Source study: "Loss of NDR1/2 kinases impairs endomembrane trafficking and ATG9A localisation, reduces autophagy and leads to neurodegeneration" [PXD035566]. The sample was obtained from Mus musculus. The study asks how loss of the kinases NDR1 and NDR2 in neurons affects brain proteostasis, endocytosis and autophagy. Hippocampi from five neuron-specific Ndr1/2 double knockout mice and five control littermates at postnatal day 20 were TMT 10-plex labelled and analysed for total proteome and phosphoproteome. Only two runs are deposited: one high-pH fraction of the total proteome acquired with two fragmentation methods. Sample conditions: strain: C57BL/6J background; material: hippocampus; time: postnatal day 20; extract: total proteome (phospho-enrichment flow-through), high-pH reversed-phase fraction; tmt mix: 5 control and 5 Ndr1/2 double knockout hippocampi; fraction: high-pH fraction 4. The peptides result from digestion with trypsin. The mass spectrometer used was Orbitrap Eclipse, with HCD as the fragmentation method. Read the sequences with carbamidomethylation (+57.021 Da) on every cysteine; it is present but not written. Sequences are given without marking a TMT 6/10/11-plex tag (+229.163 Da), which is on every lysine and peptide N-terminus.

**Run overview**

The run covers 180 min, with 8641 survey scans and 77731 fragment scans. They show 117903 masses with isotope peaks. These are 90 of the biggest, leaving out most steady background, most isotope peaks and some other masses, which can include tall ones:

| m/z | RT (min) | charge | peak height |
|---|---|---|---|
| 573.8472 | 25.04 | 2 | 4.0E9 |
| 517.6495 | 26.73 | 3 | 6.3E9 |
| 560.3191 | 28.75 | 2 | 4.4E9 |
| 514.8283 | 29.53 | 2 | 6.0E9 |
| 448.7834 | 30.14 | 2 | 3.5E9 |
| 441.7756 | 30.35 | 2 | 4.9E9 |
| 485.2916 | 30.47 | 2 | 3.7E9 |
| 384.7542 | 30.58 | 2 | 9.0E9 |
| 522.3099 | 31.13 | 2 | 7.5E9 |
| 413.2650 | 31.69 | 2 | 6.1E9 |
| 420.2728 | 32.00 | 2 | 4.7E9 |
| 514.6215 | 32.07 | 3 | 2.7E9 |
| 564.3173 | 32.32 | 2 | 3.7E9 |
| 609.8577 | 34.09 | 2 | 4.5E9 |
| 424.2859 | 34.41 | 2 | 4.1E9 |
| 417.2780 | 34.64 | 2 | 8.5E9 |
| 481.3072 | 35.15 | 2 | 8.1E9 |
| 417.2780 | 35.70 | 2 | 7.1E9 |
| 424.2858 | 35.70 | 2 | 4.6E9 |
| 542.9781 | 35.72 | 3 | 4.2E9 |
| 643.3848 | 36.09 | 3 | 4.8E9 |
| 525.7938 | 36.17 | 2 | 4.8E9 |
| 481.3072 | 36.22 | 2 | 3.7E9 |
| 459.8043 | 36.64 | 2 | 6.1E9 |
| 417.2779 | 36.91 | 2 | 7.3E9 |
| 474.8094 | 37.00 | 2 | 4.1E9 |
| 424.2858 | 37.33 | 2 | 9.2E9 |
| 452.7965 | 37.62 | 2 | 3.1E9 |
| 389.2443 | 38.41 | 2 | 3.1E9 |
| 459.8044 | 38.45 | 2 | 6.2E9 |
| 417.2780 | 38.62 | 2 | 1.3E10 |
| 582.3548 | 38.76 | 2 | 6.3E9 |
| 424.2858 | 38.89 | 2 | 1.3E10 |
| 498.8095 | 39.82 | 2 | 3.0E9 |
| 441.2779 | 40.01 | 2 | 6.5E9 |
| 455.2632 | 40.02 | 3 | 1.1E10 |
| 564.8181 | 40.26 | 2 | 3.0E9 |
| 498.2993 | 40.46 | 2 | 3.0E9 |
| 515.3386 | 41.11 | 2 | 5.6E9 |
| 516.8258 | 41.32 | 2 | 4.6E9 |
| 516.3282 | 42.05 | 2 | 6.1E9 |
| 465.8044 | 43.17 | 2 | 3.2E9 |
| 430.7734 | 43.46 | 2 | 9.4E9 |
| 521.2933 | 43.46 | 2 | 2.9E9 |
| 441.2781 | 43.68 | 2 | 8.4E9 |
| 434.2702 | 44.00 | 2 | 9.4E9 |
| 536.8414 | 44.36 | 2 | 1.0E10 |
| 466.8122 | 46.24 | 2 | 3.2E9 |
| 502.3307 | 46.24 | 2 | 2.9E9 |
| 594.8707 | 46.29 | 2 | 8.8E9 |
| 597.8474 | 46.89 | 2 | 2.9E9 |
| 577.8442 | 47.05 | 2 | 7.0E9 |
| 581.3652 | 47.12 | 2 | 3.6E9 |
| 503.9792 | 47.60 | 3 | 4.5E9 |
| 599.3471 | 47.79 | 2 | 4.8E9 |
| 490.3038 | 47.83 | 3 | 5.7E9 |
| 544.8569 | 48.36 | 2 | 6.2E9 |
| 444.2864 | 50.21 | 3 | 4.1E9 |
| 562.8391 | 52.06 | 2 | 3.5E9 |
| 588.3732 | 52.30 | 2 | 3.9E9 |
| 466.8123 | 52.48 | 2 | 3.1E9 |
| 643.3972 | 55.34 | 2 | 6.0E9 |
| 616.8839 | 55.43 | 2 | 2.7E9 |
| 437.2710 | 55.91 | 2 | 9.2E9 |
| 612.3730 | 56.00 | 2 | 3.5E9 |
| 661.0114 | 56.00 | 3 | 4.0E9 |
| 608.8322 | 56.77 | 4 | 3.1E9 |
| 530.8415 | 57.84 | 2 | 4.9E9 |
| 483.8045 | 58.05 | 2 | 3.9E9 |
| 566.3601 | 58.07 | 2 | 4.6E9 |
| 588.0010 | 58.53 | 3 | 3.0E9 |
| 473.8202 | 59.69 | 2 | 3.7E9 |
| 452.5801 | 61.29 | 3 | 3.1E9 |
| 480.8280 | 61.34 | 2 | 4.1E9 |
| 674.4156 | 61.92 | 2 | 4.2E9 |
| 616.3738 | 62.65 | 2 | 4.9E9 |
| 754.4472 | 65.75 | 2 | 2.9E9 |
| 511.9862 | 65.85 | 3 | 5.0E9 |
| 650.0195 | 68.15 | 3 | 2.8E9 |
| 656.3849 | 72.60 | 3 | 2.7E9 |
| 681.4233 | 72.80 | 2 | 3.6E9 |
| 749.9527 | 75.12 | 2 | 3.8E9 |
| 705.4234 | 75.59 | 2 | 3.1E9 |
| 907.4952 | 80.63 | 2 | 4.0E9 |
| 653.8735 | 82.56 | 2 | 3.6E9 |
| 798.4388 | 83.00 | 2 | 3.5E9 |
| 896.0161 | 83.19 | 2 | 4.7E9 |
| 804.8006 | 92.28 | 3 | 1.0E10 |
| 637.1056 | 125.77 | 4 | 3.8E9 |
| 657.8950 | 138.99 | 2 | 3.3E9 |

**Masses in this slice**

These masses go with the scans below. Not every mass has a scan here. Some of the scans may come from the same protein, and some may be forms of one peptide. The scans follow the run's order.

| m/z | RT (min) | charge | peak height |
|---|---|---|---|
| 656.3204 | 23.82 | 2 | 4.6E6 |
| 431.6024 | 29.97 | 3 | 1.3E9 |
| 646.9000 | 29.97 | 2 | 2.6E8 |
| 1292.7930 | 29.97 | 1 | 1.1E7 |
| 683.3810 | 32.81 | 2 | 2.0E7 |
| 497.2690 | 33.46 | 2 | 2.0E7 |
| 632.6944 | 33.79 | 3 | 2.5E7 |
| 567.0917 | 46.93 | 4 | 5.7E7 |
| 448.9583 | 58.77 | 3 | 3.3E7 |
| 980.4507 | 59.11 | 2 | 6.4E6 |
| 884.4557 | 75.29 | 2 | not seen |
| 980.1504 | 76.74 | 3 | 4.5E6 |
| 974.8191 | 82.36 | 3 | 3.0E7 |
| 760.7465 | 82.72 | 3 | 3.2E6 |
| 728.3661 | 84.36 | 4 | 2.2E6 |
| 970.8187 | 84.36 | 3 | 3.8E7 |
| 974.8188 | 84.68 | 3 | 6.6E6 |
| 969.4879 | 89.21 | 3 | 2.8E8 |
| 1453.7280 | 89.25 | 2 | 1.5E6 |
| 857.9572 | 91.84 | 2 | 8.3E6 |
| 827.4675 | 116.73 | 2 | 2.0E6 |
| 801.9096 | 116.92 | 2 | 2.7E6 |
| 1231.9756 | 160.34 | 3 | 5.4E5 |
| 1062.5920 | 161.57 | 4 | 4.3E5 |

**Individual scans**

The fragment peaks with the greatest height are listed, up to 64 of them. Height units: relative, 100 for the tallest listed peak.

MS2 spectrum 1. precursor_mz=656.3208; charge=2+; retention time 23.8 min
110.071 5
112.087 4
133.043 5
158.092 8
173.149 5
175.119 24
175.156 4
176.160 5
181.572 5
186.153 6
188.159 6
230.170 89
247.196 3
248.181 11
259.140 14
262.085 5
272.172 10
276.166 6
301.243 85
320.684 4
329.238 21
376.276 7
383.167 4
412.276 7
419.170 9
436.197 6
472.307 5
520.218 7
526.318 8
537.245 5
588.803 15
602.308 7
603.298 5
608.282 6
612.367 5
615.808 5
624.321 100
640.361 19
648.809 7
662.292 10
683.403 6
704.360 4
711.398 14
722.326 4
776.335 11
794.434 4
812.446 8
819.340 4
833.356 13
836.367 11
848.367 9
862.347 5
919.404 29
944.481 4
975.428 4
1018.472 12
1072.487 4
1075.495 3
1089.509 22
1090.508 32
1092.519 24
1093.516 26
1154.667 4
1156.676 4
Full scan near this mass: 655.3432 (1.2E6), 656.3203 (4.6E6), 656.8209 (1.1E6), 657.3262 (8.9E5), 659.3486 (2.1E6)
Fragment assignments: imm(R-NH3) = 112.087, imm(C(cam)) = 133.043, y1-NH3 = 158.092, y1 = 175.119, whole tag = 230.170, y2-NH3 = 259.140, y2 = 276.166, a1 = 301.243, b1 = 329.238, b2-CH4SO = 412.276, y3-NH3 = 419.170, y3 = 436.197, y4-NH3 = 520.218, b3-CH4SO = 526.318, y4 = 537.245, y5 = 608.282, prec-CH4SO++ = 624.321, b4-CH4SO = 640.361, b4 = 704.360, b5-CH4SO = 711.398, y6 = 722.326, b6-CH4SO = 812.446, y7-NH3 = 819.340, y7 = 836.367, y8-CH4SO = 919.404, b7-H2O = 1018.472
Leading candidate: VM[Oxidation]NNATCTR
Probability correct: 99%
Source protein: Fatty acid-binding protein 5 (Fabp5, Q05816)

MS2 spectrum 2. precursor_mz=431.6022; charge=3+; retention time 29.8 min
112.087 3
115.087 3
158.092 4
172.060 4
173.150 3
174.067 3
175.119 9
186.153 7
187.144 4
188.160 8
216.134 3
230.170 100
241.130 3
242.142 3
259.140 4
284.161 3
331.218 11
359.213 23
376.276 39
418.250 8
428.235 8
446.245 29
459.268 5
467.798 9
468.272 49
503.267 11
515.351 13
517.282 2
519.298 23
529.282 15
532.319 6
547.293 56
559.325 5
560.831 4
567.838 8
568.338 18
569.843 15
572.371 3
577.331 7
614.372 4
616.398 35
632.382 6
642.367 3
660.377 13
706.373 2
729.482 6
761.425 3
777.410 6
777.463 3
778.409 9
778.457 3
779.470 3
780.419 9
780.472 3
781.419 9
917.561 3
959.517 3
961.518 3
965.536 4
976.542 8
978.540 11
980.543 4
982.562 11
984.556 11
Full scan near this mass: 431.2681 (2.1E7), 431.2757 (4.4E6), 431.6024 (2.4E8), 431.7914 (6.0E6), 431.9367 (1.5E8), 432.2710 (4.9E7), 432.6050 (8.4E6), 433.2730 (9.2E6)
Fragment assignments: imm(R-NH3) = 112.087, whole tag = 230.170, a1 = 331.218, b1 = 359.213, y1 = 376.276, a2 = 418.250, b2-H2O = 428.235, b2 = 446.245, b6++ = 459.268, y6++ = 467.798, y2-NH3 = 515.351, a3 = 519.298, b3-H2O = 529.282, b3 = 547.293, y3-NH3 = 616.398, a4 = 632.382, b4-H2O = 642.367, b4 = 660.377, y4-NH3 = 729.482, b5 = 761.425, y6-NH3 = 917.561
Leading candidate: ESTITRK
Probability correct: 99%
Source protein: Fatty acid-binding protein 5 (Fabp5, Q05816)

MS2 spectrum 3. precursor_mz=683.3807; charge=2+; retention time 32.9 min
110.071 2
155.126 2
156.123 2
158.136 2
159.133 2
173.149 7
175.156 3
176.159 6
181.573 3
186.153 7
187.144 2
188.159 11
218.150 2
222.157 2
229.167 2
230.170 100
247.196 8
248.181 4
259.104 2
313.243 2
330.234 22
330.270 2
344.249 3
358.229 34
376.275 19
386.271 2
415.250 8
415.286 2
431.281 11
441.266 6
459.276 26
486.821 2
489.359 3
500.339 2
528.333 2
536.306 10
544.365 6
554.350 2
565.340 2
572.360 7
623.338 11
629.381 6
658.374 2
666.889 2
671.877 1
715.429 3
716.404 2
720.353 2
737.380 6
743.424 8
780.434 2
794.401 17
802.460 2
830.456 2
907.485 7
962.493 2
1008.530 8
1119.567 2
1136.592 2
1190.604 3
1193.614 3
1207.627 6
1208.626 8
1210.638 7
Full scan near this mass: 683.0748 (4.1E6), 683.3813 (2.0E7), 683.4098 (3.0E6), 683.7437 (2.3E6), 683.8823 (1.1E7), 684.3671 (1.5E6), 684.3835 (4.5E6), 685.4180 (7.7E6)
Fragment assignments: whole tag = 230.170, GNS internal = 259.104, a1 = 330.234, b1 = 358.229, y1 = 376.275, a2 = 431.281, b2-H2O = 441.266, b2 = 459.276, y2 = 536.306, a3 = 544.365, b3-H2O = 554.350, b3 = 572.360, y3 = 623.338, b4 = 629.381, a5 = 715.429, y4-NH3 = 720.353, y4 = 737.380, b5 = 743.424, y5 = 794.401, a6 = 802.460, b6 = 830.456, y6 = 907.485, y7 = 1008.530
Leading candidate: QTIGNSCK
Probability correct: 99%
Source protein: Eukaryotic translation initiation factor 5 (Eif5, P59325)

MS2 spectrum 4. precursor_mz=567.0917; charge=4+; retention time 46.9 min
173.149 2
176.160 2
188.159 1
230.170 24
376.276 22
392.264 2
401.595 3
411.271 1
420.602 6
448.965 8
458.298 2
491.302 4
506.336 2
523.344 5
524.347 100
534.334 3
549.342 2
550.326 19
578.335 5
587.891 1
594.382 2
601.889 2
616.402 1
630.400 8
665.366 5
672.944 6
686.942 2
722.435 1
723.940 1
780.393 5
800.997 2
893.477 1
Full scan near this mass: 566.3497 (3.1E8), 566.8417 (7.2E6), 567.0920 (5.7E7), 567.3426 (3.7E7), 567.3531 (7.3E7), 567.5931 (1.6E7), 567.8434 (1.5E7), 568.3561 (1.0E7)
Fragment assignments: whole tag = 230.170, y1 = 376.276, b4+++ = 401.595, b5+++ = 420.602, b6+++ = 458.298, y2 = 491.302, b8+++ = 534.334, y3 = 578.335, b4++ = 601.889, b5++ = 630.400, y4 = 665.366, b6++ = 686.942, y5 = 780.393, b8++ = 800.997, y6 = 893.477
Leading candidate: KKEEGIIDSSDK
Probability correct: 99%
Source protein: Eukaryotic translation initiation factor 5 (Eif5, P59325)

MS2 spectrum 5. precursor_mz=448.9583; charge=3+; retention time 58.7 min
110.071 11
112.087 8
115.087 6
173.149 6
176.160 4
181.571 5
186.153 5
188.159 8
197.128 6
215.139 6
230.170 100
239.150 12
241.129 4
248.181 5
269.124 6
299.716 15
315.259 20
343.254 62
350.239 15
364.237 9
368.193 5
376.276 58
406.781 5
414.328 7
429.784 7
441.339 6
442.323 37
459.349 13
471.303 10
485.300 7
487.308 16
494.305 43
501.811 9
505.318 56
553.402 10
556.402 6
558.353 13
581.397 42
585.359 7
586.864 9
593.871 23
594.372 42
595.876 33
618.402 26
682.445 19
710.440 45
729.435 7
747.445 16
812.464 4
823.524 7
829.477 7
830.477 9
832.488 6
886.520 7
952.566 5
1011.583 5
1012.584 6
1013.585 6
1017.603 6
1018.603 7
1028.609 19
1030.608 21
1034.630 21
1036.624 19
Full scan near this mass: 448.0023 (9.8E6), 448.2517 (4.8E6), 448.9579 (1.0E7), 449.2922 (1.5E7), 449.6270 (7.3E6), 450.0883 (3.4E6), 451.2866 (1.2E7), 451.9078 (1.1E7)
Fragment assignments: imm(R-NH3) = 112.087, whole tag = 230.170, b3++ = 299.716, a1 = 315.259, b1 = 343.254, b4++ = 364.237, y1 = 376.276, a2 = 414.328, b2 = 442.323, b6++ = 485.300, y2-H2O = 487.308, y6++ = 501.811, y2 = 505.318, b3-NH3 = 581.397, y3 = 618.402, b4-NH3 = 710.440, y4-H2O = 729.435, y4 = 747.445, b5-NH3 = 823.524, y5-NH3 = 886.520, b6-NH3 = 952.566
Leading candidate: LVRELEK
Probability correct: 99%
Source protein: Small ribosomal subunit protein eS7 (Rps7, P62082) (or a close relative)

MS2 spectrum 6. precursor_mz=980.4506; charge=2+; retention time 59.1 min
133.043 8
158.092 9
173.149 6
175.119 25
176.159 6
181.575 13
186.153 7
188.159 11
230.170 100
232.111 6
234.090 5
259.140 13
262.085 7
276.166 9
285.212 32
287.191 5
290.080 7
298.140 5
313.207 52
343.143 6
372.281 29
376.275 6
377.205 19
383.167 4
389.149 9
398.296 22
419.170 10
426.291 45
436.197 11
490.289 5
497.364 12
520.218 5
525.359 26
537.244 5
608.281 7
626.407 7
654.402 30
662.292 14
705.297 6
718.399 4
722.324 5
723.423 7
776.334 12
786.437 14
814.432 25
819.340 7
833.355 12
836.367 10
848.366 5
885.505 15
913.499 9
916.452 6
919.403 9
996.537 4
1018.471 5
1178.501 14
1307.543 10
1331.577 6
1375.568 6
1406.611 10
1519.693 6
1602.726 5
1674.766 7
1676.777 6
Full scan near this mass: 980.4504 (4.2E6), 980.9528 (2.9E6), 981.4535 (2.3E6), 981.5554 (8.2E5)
Relative to scan 1, the neutral mass is about 648.26 Da heavier. Shared peaks include that scan's y1, y2, y3, y4, y5, y6 and y7.
Fragment assignments: imm(C(cam)) = 133.043, y1-NH3 = 158.092, y1 = 175.119, whole tag = 230.170, y2-NH3 = 259.140, y2 = 276.166, b1 = 377.205, y3-NH3 = 419.170, b2-CH4SO = 426.291, y3 = 436.197, b2 = 490.289, y4-NH3 = 520.218, b3-CH4SO = 525.359, y4 = 537.244, y5 = 608.281, b4-CH4SO = 654.402, y6-NH3 = 705.297, b4 = 718.399, y6 = 722.324, b5-CH4SO = 814.432, y7-NH3 = 819.340, y7 = 836.367, b6-CH4SO = 913.499, y8-CH4SO = 919.403, y9-CH4SO = 1018.471, y10-CH4SO = 1178.501, y11-CH4SO = 1307.543, y12-CH4SO = 1406.611, y13-CH4SO = 1519.693
Leading candidate: M[Oxidation]IVECVM[Oxidation]NNATCTR
Probability correct: 99%
Source protein: Fatty acid-binding protein 5 (Fabp5, Q05816)

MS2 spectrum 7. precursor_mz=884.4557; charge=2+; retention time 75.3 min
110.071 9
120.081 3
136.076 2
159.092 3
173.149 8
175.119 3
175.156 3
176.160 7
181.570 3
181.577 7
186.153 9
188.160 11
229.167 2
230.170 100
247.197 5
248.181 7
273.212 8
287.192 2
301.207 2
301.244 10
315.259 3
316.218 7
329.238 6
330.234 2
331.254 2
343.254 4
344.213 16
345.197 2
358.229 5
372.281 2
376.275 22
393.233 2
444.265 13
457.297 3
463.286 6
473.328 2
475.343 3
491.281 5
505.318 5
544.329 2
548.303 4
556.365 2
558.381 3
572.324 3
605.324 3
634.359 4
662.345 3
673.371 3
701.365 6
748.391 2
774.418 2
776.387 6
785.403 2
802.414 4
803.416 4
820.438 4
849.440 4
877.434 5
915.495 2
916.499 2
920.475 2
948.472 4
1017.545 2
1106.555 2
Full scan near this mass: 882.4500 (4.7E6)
Fragment assignments: imm(F) = 120.081, imm(W) = 159.092, whole tag = 230.170, a1 = 316.218, b1 = 344.213, y1 = 376.275, a2 = 463.286, b2 = 491.281, y2 = 505.318, b3 = 548.303, b4 = 605.324, y3 = 634.359, b5 = 662.345, a6 = 748.391, b6 = 776.387, y4-NH3 = 803.416, y4 = 820.438, a7 = 849.440, b7 = 877.434, a8 = 920.475, b8 = 948.472
Leading candidate: NFGGGNTAWEEK
Probability correct: 99%
Source protein: Protein disulfide isomerase Creld2 (Creld2, Q9CYA0)

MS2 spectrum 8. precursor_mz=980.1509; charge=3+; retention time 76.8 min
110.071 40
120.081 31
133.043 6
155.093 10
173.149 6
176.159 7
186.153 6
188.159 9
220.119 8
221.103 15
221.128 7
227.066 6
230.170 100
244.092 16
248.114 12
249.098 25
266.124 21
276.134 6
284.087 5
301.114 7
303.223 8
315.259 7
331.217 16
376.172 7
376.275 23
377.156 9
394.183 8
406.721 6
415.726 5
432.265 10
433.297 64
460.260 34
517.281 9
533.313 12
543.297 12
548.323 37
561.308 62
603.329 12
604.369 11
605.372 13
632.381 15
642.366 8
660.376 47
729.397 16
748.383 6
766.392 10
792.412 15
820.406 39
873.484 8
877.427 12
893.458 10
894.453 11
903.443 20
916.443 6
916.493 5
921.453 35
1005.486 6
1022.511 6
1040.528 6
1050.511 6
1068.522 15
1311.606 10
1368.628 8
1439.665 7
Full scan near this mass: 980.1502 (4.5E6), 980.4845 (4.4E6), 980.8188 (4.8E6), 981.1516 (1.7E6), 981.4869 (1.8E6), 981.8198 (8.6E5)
Fragment assignments: imm(H) = 110.071, imm(F) = 120.081, imm(C(cam)) = 133.043, whole tag = 230.170, QD internal = 244.092, QH internal = 266.124, FQ internal = 276.134, QDG internal = 301.114, a1 = 303.223, b1 = 331.217, y1 = 376.275, QHQ internal = 394.183, a2 = 432.265, y2 = 433.297, b2 = 460.260, a3 = 533.313, b3-H2O = 543.297, y3 = 548.323, b3 = 561.308, a4 = 632.381, b4-H2O = 642.366, b4 = 660.376, y4-H2O = 748.383, y4 = 766.392, a5 = 792.412, b5 = 820.406, y5-NH3 = 877.427, a6 = 893.458, y5 = 894.453, b6-H2O = 903.443, b6 = 921.453, y6-NH3 = 1005.486, y6 = 1022.511, a7 = 1040.528, b7-H2O = 1050.511, b7 = 1068.522, b9 = 1311.606, b10 = 1368.628, b11 = 1439.665
Leading candidate: TETVCTFQDGALVQHQQW[Dioxidation]DGK
Probability correct: 90%
Source protein: Fatty acid-binding protein 5 (Fabp5, Q05816)

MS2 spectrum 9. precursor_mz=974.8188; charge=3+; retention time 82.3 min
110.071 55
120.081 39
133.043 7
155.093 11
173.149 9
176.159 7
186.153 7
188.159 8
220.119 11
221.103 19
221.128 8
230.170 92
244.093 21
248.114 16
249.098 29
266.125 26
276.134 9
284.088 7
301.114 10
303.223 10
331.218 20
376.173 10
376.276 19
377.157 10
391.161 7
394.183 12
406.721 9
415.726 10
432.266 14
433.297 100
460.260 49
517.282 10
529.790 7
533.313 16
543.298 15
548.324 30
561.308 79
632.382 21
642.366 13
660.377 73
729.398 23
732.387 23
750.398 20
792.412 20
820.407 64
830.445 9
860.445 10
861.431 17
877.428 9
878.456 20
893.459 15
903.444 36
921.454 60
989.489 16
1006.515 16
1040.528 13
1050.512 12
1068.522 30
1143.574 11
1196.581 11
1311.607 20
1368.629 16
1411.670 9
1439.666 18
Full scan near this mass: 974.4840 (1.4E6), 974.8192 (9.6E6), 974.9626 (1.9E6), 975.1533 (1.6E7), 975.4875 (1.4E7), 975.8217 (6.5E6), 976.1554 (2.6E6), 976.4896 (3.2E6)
Compared with scan 8, the neutral mass is about 16.00 Da lighter. Recurring here: that scan's b6, b7, b9, b10, b11, y1, y2 and y3. Moved by the same mass: that scan's y4 to 750.398, y5 to 878.456, y6 to 1006.515.
Fragment assignments: imm(H) = 110.071, imm(F) = 120.081, imm(C(cam)) = 133.043, whole tag = 230.170, QD internal = 244.093, QH internal = 266.125, FQ internal = 276.134, QDG internal = 301.114, a1 = 303.223, b1 = 331.218, y1 = 376.276, FQD internal = 391.161, QHQ internal = 394.183, a2 = 432.266, y2 = 433.297, b2 = 460.260, a3 = 533.313, b3-H2O = 543.298, y3 = 548.324, b3 = 561.308, a4 = 632.382, b4-H2O = 642.366, b4 = 660.377, y4-H2O = 732.387, y4 = 750.398, a5 = 792.412, b5 = 820.407, y5-H2O = 860.445, y5-NH3 = 861.431, y5 = 878.456, a6 = 893.459, b6-H2O = 903.444, b6 = 921.454, y6-NH3 = 989.489, y6 = 1006.515, a7 = 1040.528, b7-H2O = 1050.512, b7 = 1068.522, y7 = 1143.574, b8 = 1196.581, b9 = 1311.607, b10 = 1368.629, a11 = 1411.670, b11 = 1439.666
Leading candidate: TETVCTFQDGALVQHQQW[Oxidation]DGK
Probability correct: 90%
Source protein: Fatty acid-binding protein 5 (Fabp5, Q05816)

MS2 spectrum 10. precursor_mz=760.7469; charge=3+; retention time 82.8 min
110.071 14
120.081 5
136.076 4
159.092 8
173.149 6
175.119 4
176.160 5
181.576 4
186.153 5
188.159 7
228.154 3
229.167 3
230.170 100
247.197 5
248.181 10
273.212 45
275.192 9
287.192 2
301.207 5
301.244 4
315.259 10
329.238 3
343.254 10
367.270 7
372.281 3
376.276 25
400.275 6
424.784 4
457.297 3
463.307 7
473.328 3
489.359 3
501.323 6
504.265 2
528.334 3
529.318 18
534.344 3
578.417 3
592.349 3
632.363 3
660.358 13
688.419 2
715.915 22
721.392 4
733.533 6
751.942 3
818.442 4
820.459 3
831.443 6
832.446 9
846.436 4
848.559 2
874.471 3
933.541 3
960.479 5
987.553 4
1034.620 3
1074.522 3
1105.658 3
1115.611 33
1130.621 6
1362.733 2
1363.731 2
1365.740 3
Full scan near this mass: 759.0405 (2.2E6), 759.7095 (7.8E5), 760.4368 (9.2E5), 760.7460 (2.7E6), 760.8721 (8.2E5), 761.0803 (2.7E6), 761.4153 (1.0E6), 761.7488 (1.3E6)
Fragment assignments: no assignments
Leading candidate: unknown

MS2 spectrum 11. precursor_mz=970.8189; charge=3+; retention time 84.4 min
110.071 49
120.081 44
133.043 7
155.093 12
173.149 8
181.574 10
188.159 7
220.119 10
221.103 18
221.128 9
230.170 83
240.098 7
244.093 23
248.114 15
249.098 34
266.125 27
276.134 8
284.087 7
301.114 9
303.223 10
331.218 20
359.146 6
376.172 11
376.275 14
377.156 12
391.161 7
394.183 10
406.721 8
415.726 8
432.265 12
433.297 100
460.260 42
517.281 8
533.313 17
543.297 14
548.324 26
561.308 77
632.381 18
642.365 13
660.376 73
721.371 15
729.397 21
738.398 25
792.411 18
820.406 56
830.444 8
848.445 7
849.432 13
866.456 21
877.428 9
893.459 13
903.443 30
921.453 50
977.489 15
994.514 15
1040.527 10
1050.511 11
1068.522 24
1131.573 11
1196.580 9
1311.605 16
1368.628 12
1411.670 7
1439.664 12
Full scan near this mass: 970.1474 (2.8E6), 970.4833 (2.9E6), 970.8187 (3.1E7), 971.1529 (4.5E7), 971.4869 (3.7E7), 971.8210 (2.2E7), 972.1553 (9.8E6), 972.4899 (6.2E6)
Against scan 9, this peptide measures about 12.00 Da lighter. Recurring here: that scan's b7, b8, b9, b10, b11, y1, y2 and y3. Moved by the same mass: scan 9's y4 to 738.398, y5 to 866.456, y6 to 994.514, y7 to 1131.573.
Fragment assignments: imm(H) = 110.071, imm(F) = 120.081, imm(C(cam)) = 133.043, whole tag = 230.170, QD internal = 244.093, QH internal = 266.125, FQ internal = 276.134, QDG internal = 301.114, a1 = 303.223, b1 = 331.218, y1 = 376.275, FQD internal = 391.161, QHQ internal = 394.183, a2 = 432.265, y2 = 433.297, b2 = 460.260, a3 = 533.313, b3-H2O = 543.297, y3 = 548.324, b3 = 561.308, a4 = 632.381, b4-H2O = 642.365, b4 = 660.376, y4-NH3 = 721.371, y4 = 738.398, a5 = 792.411, b5 = 820.406, y5-H2O = 848.445, y5-NH3 = 849.432, y5 = 866.456, a6 = 893.459, b6-H2O = 903.443, b6 = 921.453, y6-NH3 = 977.489, y6 = 994.514, a7 = 1040.527, b7-H2O = 1050.511, b7 = 1068.522, y7 = 1131.573, b8 = 1196.580, b9 = 1311.605, b10 = 1368.628, a11 = 1411.670, b11 = 1439.664
Leading candidate: TETVCTFQDGALVQHQQW[Trp->Kynurenin]DGK
Probability correct: 90%
Source protein: Fatty acid-binding protein 5 (Fabp5, Q05816)

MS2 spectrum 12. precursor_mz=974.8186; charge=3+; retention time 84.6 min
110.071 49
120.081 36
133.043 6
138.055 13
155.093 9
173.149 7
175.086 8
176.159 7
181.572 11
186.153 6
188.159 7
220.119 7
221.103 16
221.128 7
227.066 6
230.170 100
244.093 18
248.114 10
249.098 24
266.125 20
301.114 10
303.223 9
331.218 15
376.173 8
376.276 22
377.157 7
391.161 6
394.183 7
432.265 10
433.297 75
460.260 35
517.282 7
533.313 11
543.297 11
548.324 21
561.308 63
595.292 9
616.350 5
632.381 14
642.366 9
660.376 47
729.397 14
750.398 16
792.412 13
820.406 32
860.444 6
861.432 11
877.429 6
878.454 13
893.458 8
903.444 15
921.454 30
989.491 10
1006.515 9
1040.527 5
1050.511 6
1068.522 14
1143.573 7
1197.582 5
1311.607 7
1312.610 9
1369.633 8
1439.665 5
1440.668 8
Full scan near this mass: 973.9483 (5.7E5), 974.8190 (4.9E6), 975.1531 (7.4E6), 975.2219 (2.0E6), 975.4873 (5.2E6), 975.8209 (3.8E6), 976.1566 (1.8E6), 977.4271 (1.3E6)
Same precursor as scan 9, but 2 min later. Shared peaks include scan 9's b11, y1, y2, y3, y4, y5, y6 and y7.
Fragment assignments: imm(H) = 110.071, imm(F) = 120.081, imm(C(cam)) = 133.043, whole tag = 230.170, QD internal = 244.093, QH internal = 266.125, QDG internal = 301.114, a1 = 303.223, b1 = 331.218, y1 = 376.276, FQD internal = 391.161, QHQ internal = 394.183, a2 = 432.265, y2 = 433.297, b2 = 460.260, a3 = 533.313, b3-H2O = 543.297, y3 = 548.324, b3 = 561.308, a4 = 632.381, b4-H2O = 642.366, b4 = 660.376, y4 = 750.398, a5 = 792.412, b5 = 820.406, y5-H2O = 860.444, y5-NH3 = 861.432, y5 = 878.454, a6 = 893.458, b6-H2O = 903.444, b6 = 921.454, y6-NH3 = 989.491, y6 = 1006.515, a7 = 1040.527, b7-H2O = 1050.511, b7 = 1068.522, y7 = 1143.573, b9 = 1311.607, b9 iso1 = 1312.610, b11 = 1439.665, b11 iso1 = 1440.668
Leading candidate: TETVCTFQDGALVQHQQW[Oxidation]DGK
Probability correct: 90%
Source protein: Fatty acid-binding protein 5 (Fabp5, Q05816)

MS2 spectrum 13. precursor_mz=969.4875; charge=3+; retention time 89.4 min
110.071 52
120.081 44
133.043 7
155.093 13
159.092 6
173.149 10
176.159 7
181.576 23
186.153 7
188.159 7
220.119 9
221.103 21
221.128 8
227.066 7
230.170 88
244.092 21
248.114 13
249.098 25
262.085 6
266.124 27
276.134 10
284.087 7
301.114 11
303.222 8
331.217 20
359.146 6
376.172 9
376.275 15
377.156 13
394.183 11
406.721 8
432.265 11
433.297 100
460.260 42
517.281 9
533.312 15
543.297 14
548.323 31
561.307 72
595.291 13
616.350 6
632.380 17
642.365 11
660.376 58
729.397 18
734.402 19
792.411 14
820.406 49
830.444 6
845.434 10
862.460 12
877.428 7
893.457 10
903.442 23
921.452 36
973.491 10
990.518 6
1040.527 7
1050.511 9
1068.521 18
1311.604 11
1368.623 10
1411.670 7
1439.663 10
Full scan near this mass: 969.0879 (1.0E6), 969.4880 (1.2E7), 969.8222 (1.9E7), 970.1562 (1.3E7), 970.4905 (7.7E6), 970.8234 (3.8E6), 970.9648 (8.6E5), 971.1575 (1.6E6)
Compared with scan 11, the neutral mass is about 3.99 Da lighter. Recurring here: scan 11's b6, b7, b9, b10, b11, y1, y2 and y3. Moved by the same mass: scan 11's y4 to 734.402, y5 to 862.460, y6 to 990.518.
Fragment assignments: imm(H) = 110.071, imm(F) = 120.081, imm(C(cam)) = 133.043, imm(W) = 159.092, whole tag = 230.170, QD internal = 244.092, CT internal = 262.085, QH internal = 266.124, FQ internal = 276.134, QDG internal = 301.114, a1 = 303.222, b1 = 331.217, y1 = 376.275, QHQ internal = 394.183, a2 = 432.265, y2 = 433.297, b2 = 460.260, a3 = 533.312, b3-H2O = 543.297, y3 = 548.323, b3 = 561.307, a4 = 632.380, b4-H2O = 642.365, b4 = 660.376, y4 = 734.402, a5 = 792.411, b5 = 820.406, y5-NH3 = 845.434, y5 = 862.460, a6 = 893.457, b6-H2O = 903.442, b6 = 921.452, y6-NH3 = 973.491, y6 = 990.518, a7 = 1040.527, b7-H2O = 1050.511, b7 = 1068.521, b9 = 1311.604, b10 = 1368.623, a11 = 1411.670, b11 = 1439.663
Leading candidate: TETVCTFQDGALVQHQQWDGK
Probability correct: 99%
Source protein: Fatty acid-binding protein 5 (Fabp5, Q05816)

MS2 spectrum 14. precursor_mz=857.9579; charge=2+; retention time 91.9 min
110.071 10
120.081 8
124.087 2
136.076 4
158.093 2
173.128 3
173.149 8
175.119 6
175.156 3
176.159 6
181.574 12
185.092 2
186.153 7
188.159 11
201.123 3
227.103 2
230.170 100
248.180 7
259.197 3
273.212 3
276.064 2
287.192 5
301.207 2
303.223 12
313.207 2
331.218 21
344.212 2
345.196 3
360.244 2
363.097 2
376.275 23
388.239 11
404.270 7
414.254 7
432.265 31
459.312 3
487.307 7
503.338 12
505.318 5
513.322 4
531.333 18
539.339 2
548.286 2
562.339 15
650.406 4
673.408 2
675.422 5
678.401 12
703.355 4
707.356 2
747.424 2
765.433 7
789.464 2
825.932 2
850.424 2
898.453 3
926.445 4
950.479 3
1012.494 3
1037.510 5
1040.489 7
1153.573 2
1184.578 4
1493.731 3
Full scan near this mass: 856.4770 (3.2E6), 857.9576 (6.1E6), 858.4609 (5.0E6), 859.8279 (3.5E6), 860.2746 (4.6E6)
Fragment assignments: imm(F) = 120.081, TV-CO internal = 173.128, TV internal = 201.123, whole tag = 230.170, CN[Deamidated] internal = 276.064, a1 = 303.223, b1 = 331.218, SCN[Deamidated] internal = 363.097, y1 = 376.275, a2 = 404.270, b2-H2O = 414.254, b2 = 432.265, y2-H2O = 487.307, a3 = 503.338, y2 = 505.318, b3-H2O = 513.322, b3 = 531.333, y3 = 562.339, a4 = 650.406, y4 = 675.422, b4 = 678.401, b5-H2O = 747.424, b5 = 765.433, y6 = 950.479, a7 = 1012.494, y7 = 1037.510, b7 = 1040.489, b8 = 1153.573, y8 = 1184.578
Leading candidate: TTVFSCN[Deamidated]LGEK
Probability correct: 99%
Source protein: Fatty acid-binding protein 5 (Fabp5, Q05816)

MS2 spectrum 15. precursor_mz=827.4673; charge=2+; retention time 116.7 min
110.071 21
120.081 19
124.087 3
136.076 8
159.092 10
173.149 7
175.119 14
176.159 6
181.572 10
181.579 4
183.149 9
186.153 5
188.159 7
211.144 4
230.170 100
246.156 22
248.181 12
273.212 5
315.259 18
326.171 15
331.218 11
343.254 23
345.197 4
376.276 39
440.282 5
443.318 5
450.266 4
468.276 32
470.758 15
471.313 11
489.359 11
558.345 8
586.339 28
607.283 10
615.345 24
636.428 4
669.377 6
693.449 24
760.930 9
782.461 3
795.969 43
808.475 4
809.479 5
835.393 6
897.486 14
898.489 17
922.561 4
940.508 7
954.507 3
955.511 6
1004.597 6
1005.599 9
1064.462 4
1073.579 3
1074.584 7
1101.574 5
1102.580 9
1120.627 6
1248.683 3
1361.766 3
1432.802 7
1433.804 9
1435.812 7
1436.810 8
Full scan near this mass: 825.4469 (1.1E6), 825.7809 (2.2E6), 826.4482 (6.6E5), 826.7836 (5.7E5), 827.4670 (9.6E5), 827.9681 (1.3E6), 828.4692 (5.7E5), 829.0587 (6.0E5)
Fragment assignments: imm(F) = 120.081, whole tag = 230.170, a1 = 315.259, b1 = 343.254, y1 = 376.276, a2 = 443.318, b2 = 471.313, y2 = 489.359, a3 = 558.345, b3 = 586.339, y3 = 636.428, b4-CH4SO = 669.377, y4 = 693.449, b5-CH4SO = 782.461, y5 = 808.475, b6-CH4SO = 897.486, b7-CH4SO = 954.507, y7-CH4SO = 1004.597, b8-CH4SO = 1101.574
Leading candidate: LQDM[Oxidation]LDGFIK
Probability correct: 99%
Source protein: Eukaryotic translation initiation factor 5 (Eif5, P59325)

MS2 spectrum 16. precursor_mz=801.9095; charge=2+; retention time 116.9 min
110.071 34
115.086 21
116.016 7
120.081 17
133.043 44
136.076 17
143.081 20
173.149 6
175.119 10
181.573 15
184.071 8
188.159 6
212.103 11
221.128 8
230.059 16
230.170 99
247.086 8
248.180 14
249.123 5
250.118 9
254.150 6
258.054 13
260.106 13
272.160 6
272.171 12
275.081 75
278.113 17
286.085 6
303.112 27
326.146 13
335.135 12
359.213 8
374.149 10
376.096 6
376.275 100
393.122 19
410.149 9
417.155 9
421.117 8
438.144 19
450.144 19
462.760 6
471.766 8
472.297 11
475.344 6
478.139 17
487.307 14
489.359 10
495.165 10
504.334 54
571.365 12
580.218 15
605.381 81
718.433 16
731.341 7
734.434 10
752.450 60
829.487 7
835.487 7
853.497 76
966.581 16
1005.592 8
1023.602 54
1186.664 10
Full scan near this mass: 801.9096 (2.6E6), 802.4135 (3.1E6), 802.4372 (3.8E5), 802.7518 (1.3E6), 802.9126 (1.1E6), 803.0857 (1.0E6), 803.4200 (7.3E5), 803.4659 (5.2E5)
Fragment assignments: no assignments
Leading candidate: no peptide assigned

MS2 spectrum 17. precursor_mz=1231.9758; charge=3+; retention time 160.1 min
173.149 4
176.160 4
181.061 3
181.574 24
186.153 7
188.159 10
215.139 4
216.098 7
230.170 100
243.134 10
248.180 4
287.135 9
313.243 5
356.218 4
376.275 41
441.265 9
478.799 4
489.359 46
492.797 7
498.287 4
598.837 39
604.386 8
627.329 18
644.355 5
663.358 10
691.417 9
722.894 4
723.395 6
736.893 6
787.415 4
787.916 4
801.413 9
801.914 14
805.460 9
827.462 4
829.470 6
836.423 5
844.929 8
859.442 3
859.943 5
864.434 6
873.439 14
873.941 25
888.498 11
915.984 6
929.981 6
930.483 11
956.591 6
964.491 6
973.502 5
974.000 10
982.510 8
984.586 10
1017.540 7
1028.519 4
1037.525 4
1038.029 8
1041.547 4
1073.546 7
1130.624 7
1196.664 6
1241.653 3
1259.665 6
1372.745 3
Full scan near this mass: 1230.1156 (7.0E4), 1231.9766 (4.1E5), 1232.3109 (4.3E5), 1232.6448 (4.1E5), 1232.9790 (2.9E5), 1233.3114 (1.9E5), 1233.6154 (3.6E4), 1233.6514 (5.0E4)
Fragment assignments: LE-CO internal = 215.139, SQ internal = 216.098, whole tag = 230.170, LE internal = 243.134, SQA internal = 287.135, LLE internal = 356.218, y1 = 376.275, b2 = 441.265, y2 = 489.359, b5++ = 492.797, b3 = 498.287, b7++ = 598.837, y3 = 604.386, b4 = 627.329, b8++ = 663.358, y4 = 691.417, b9++ = 736.893, b10++ = 801.413, b10++ iso1 = 801.914, y5 = 805.460, b11-NH3++ = 836.423, b11++ = 844.929, b12-H2O++ = 864.434, b12++ = 873.439, b12++ iso1 = 873.941, y6-CH4SO = 888.498, b13++ = 929.981, b13++ iso1 = 930.483, a5 = 956.591, b14-H2O++ = 964.491, b14++ = 973.502, b14++ iso1 = 974.000, b5 = 984.586, y7-CH4SO = 1017.540, b15-H2O++ = 1028.519, b15++ = 1037.525, b15++ iso1 = 1038.029, y8-CH4SO = 1130.624, b7 = 1196.664, b19-H2O++ = 1241.653, y9-CH4SO = 1259.665, y10-CH4SO = 1372.745
Leading candidate: PNGEKPDEFESGISQALLELEM[Oxidation]NSDLK
Probability correct: 99%
Source protein: Small ribosomal subunit protein eS7 (Rps7, P62082)

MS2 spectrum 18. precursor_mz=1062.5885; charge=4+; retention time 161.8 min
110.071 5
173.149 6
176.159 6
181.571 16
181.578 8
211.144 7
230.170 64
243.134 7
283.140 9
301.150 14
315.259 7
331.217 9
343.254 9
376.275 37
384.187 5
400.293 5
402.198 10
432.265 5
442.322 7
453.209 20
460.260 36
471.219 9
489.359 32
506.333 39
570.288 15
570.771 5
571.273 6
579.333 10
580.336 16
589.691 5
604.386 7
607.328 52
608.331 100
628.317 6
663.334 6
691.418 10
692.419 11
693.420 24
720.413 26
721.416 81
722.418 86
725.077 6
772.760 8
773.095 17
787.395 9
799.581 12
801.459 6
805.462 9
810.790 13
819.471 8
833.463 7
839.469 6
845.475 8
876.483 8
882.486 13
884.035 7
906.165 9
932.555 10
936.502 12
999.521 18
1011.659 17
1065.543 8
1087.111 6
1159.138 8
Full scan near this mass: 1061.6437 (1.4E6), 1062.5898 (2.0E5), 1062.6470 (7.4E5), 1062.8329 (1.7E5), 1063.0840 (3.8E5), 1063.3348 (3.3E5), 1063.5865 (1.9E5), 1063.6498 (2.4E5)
Compared with scan 17, the neutral mass is about 553.42 Da heavier. Recurring here: scan 17's y1, y2, y3, y4 and y5.
Fragment assignments: whole tag = 230.170, a1 = 315.259, b1 = 343.254, y1 = 376.275, b3++ = 400.293, b2 = 442.322, y2 = 489.359, y3 = 604.386, y4 = 691.418, b3 = 799.581, y5 = 805.462, y6 = 936.502, y7 = 1065.543
Leading candidate: IVKPNGEKPDEFESGISQALLELEMNSDLK
Probability correct: 90%
Source protein: Small ribosomal subunit protein eS7 (Rps7, P62082)

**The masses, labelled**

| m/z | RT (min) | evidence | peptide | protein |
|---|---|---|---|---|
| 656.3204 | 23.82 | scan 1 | VM[Oxidation]NNATCTR | Fabp5 |
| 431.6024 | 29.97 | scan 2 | ESTITRK | Fabp5 |
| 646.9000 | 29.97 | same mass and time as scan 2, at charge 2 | ESTITRK | Fabp5 |
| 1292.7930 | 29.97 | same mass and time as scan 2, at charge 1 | ESTITRK | Fabp5 |
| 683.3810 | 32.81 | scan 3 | QTIGNSCK | Eif5 |
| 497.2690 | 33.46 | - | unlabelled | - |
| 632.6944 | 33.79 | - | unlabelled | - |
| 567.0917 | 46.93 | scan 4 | KKEEGIIDSSDK | Eif5 |
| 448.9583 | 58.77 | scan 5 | LVRELEK | Rps7 (or a close relative) |
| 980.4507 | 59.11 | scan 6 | M[Oxidation]IVECVM[Oxidation]NNATCTR | Fabp5 |
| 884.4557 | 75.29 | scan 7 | NFGGGNTAWEEK | Creld2 |
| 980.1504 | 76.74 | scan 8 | TETVCTFQDGALVQHQQW[Dioxidation]DGK | Fabp5 |
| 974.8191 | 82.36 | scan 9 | TETVCTFQDGALVQHQQW[Oxidation]DGK | Fabp5 |
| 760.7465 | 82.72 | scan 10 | unlabelled | - |
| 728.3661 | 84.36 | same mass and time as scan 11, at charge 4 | TETVCTFQDGALVQHQQW[Trp->Kynurenin]DGK | Fabp5 |
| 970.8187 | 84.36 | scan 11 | TETVCTFQDGALVQHQQW[Trp->Kynurenin]DGK | Fabp5 |
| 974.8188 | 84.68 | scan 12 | TETVCTFQDGALVQHQQW[Oxidation]DGK | Fabp5 |
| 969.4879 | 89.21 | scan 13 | TETVCTFQDGALVQHQQWDGK | Fabp5 |
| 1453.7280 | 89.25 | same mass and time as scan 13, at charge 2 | TETVCTFQDGALVQHQQWDGK | Fabp5 |
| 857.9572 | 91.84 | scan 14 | TTVFSCN[Deamidated]LGEK | Fabp5 |
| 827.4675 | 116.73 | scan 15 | LQDM[Oxidation]LDGFIK | Eif5 |
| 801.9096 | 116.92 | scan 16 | unlabelled | - |
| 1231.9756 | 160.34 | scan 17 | PNGEKPDEFESGISQALLELEM[Oxidation]NSDLK | Rps7 |
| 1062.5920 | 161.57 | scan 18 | IVKPNGEKPDEFESGISQALLELEMNSDLK | Rps7 |

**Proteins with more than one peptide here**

- Scans 1, 2, 6, 8, 9, 11, 12, 13 and 14: 5 peptides of Fatty acid-binding protein 5 (Fabp5, Q05816). These scans cover residues 62-72, 83-110 and 116-129 of its 135 residues.
- Scans 3, 4 and 15: 3 peptides of Eukaryotic translation initiation factor 5 (Eif5, P59325). These scans cover residues 85-94, 116-123 and 248-259 of its 429 residues.
- Scans 5, 17 and 18: 3 peptides of Small ribosomal subunit protein eS7 (Rps7, P62082). These scans cover residues 8-37 and 79-85 of its 194 residues. 1 of the peptides could also come from a close relative.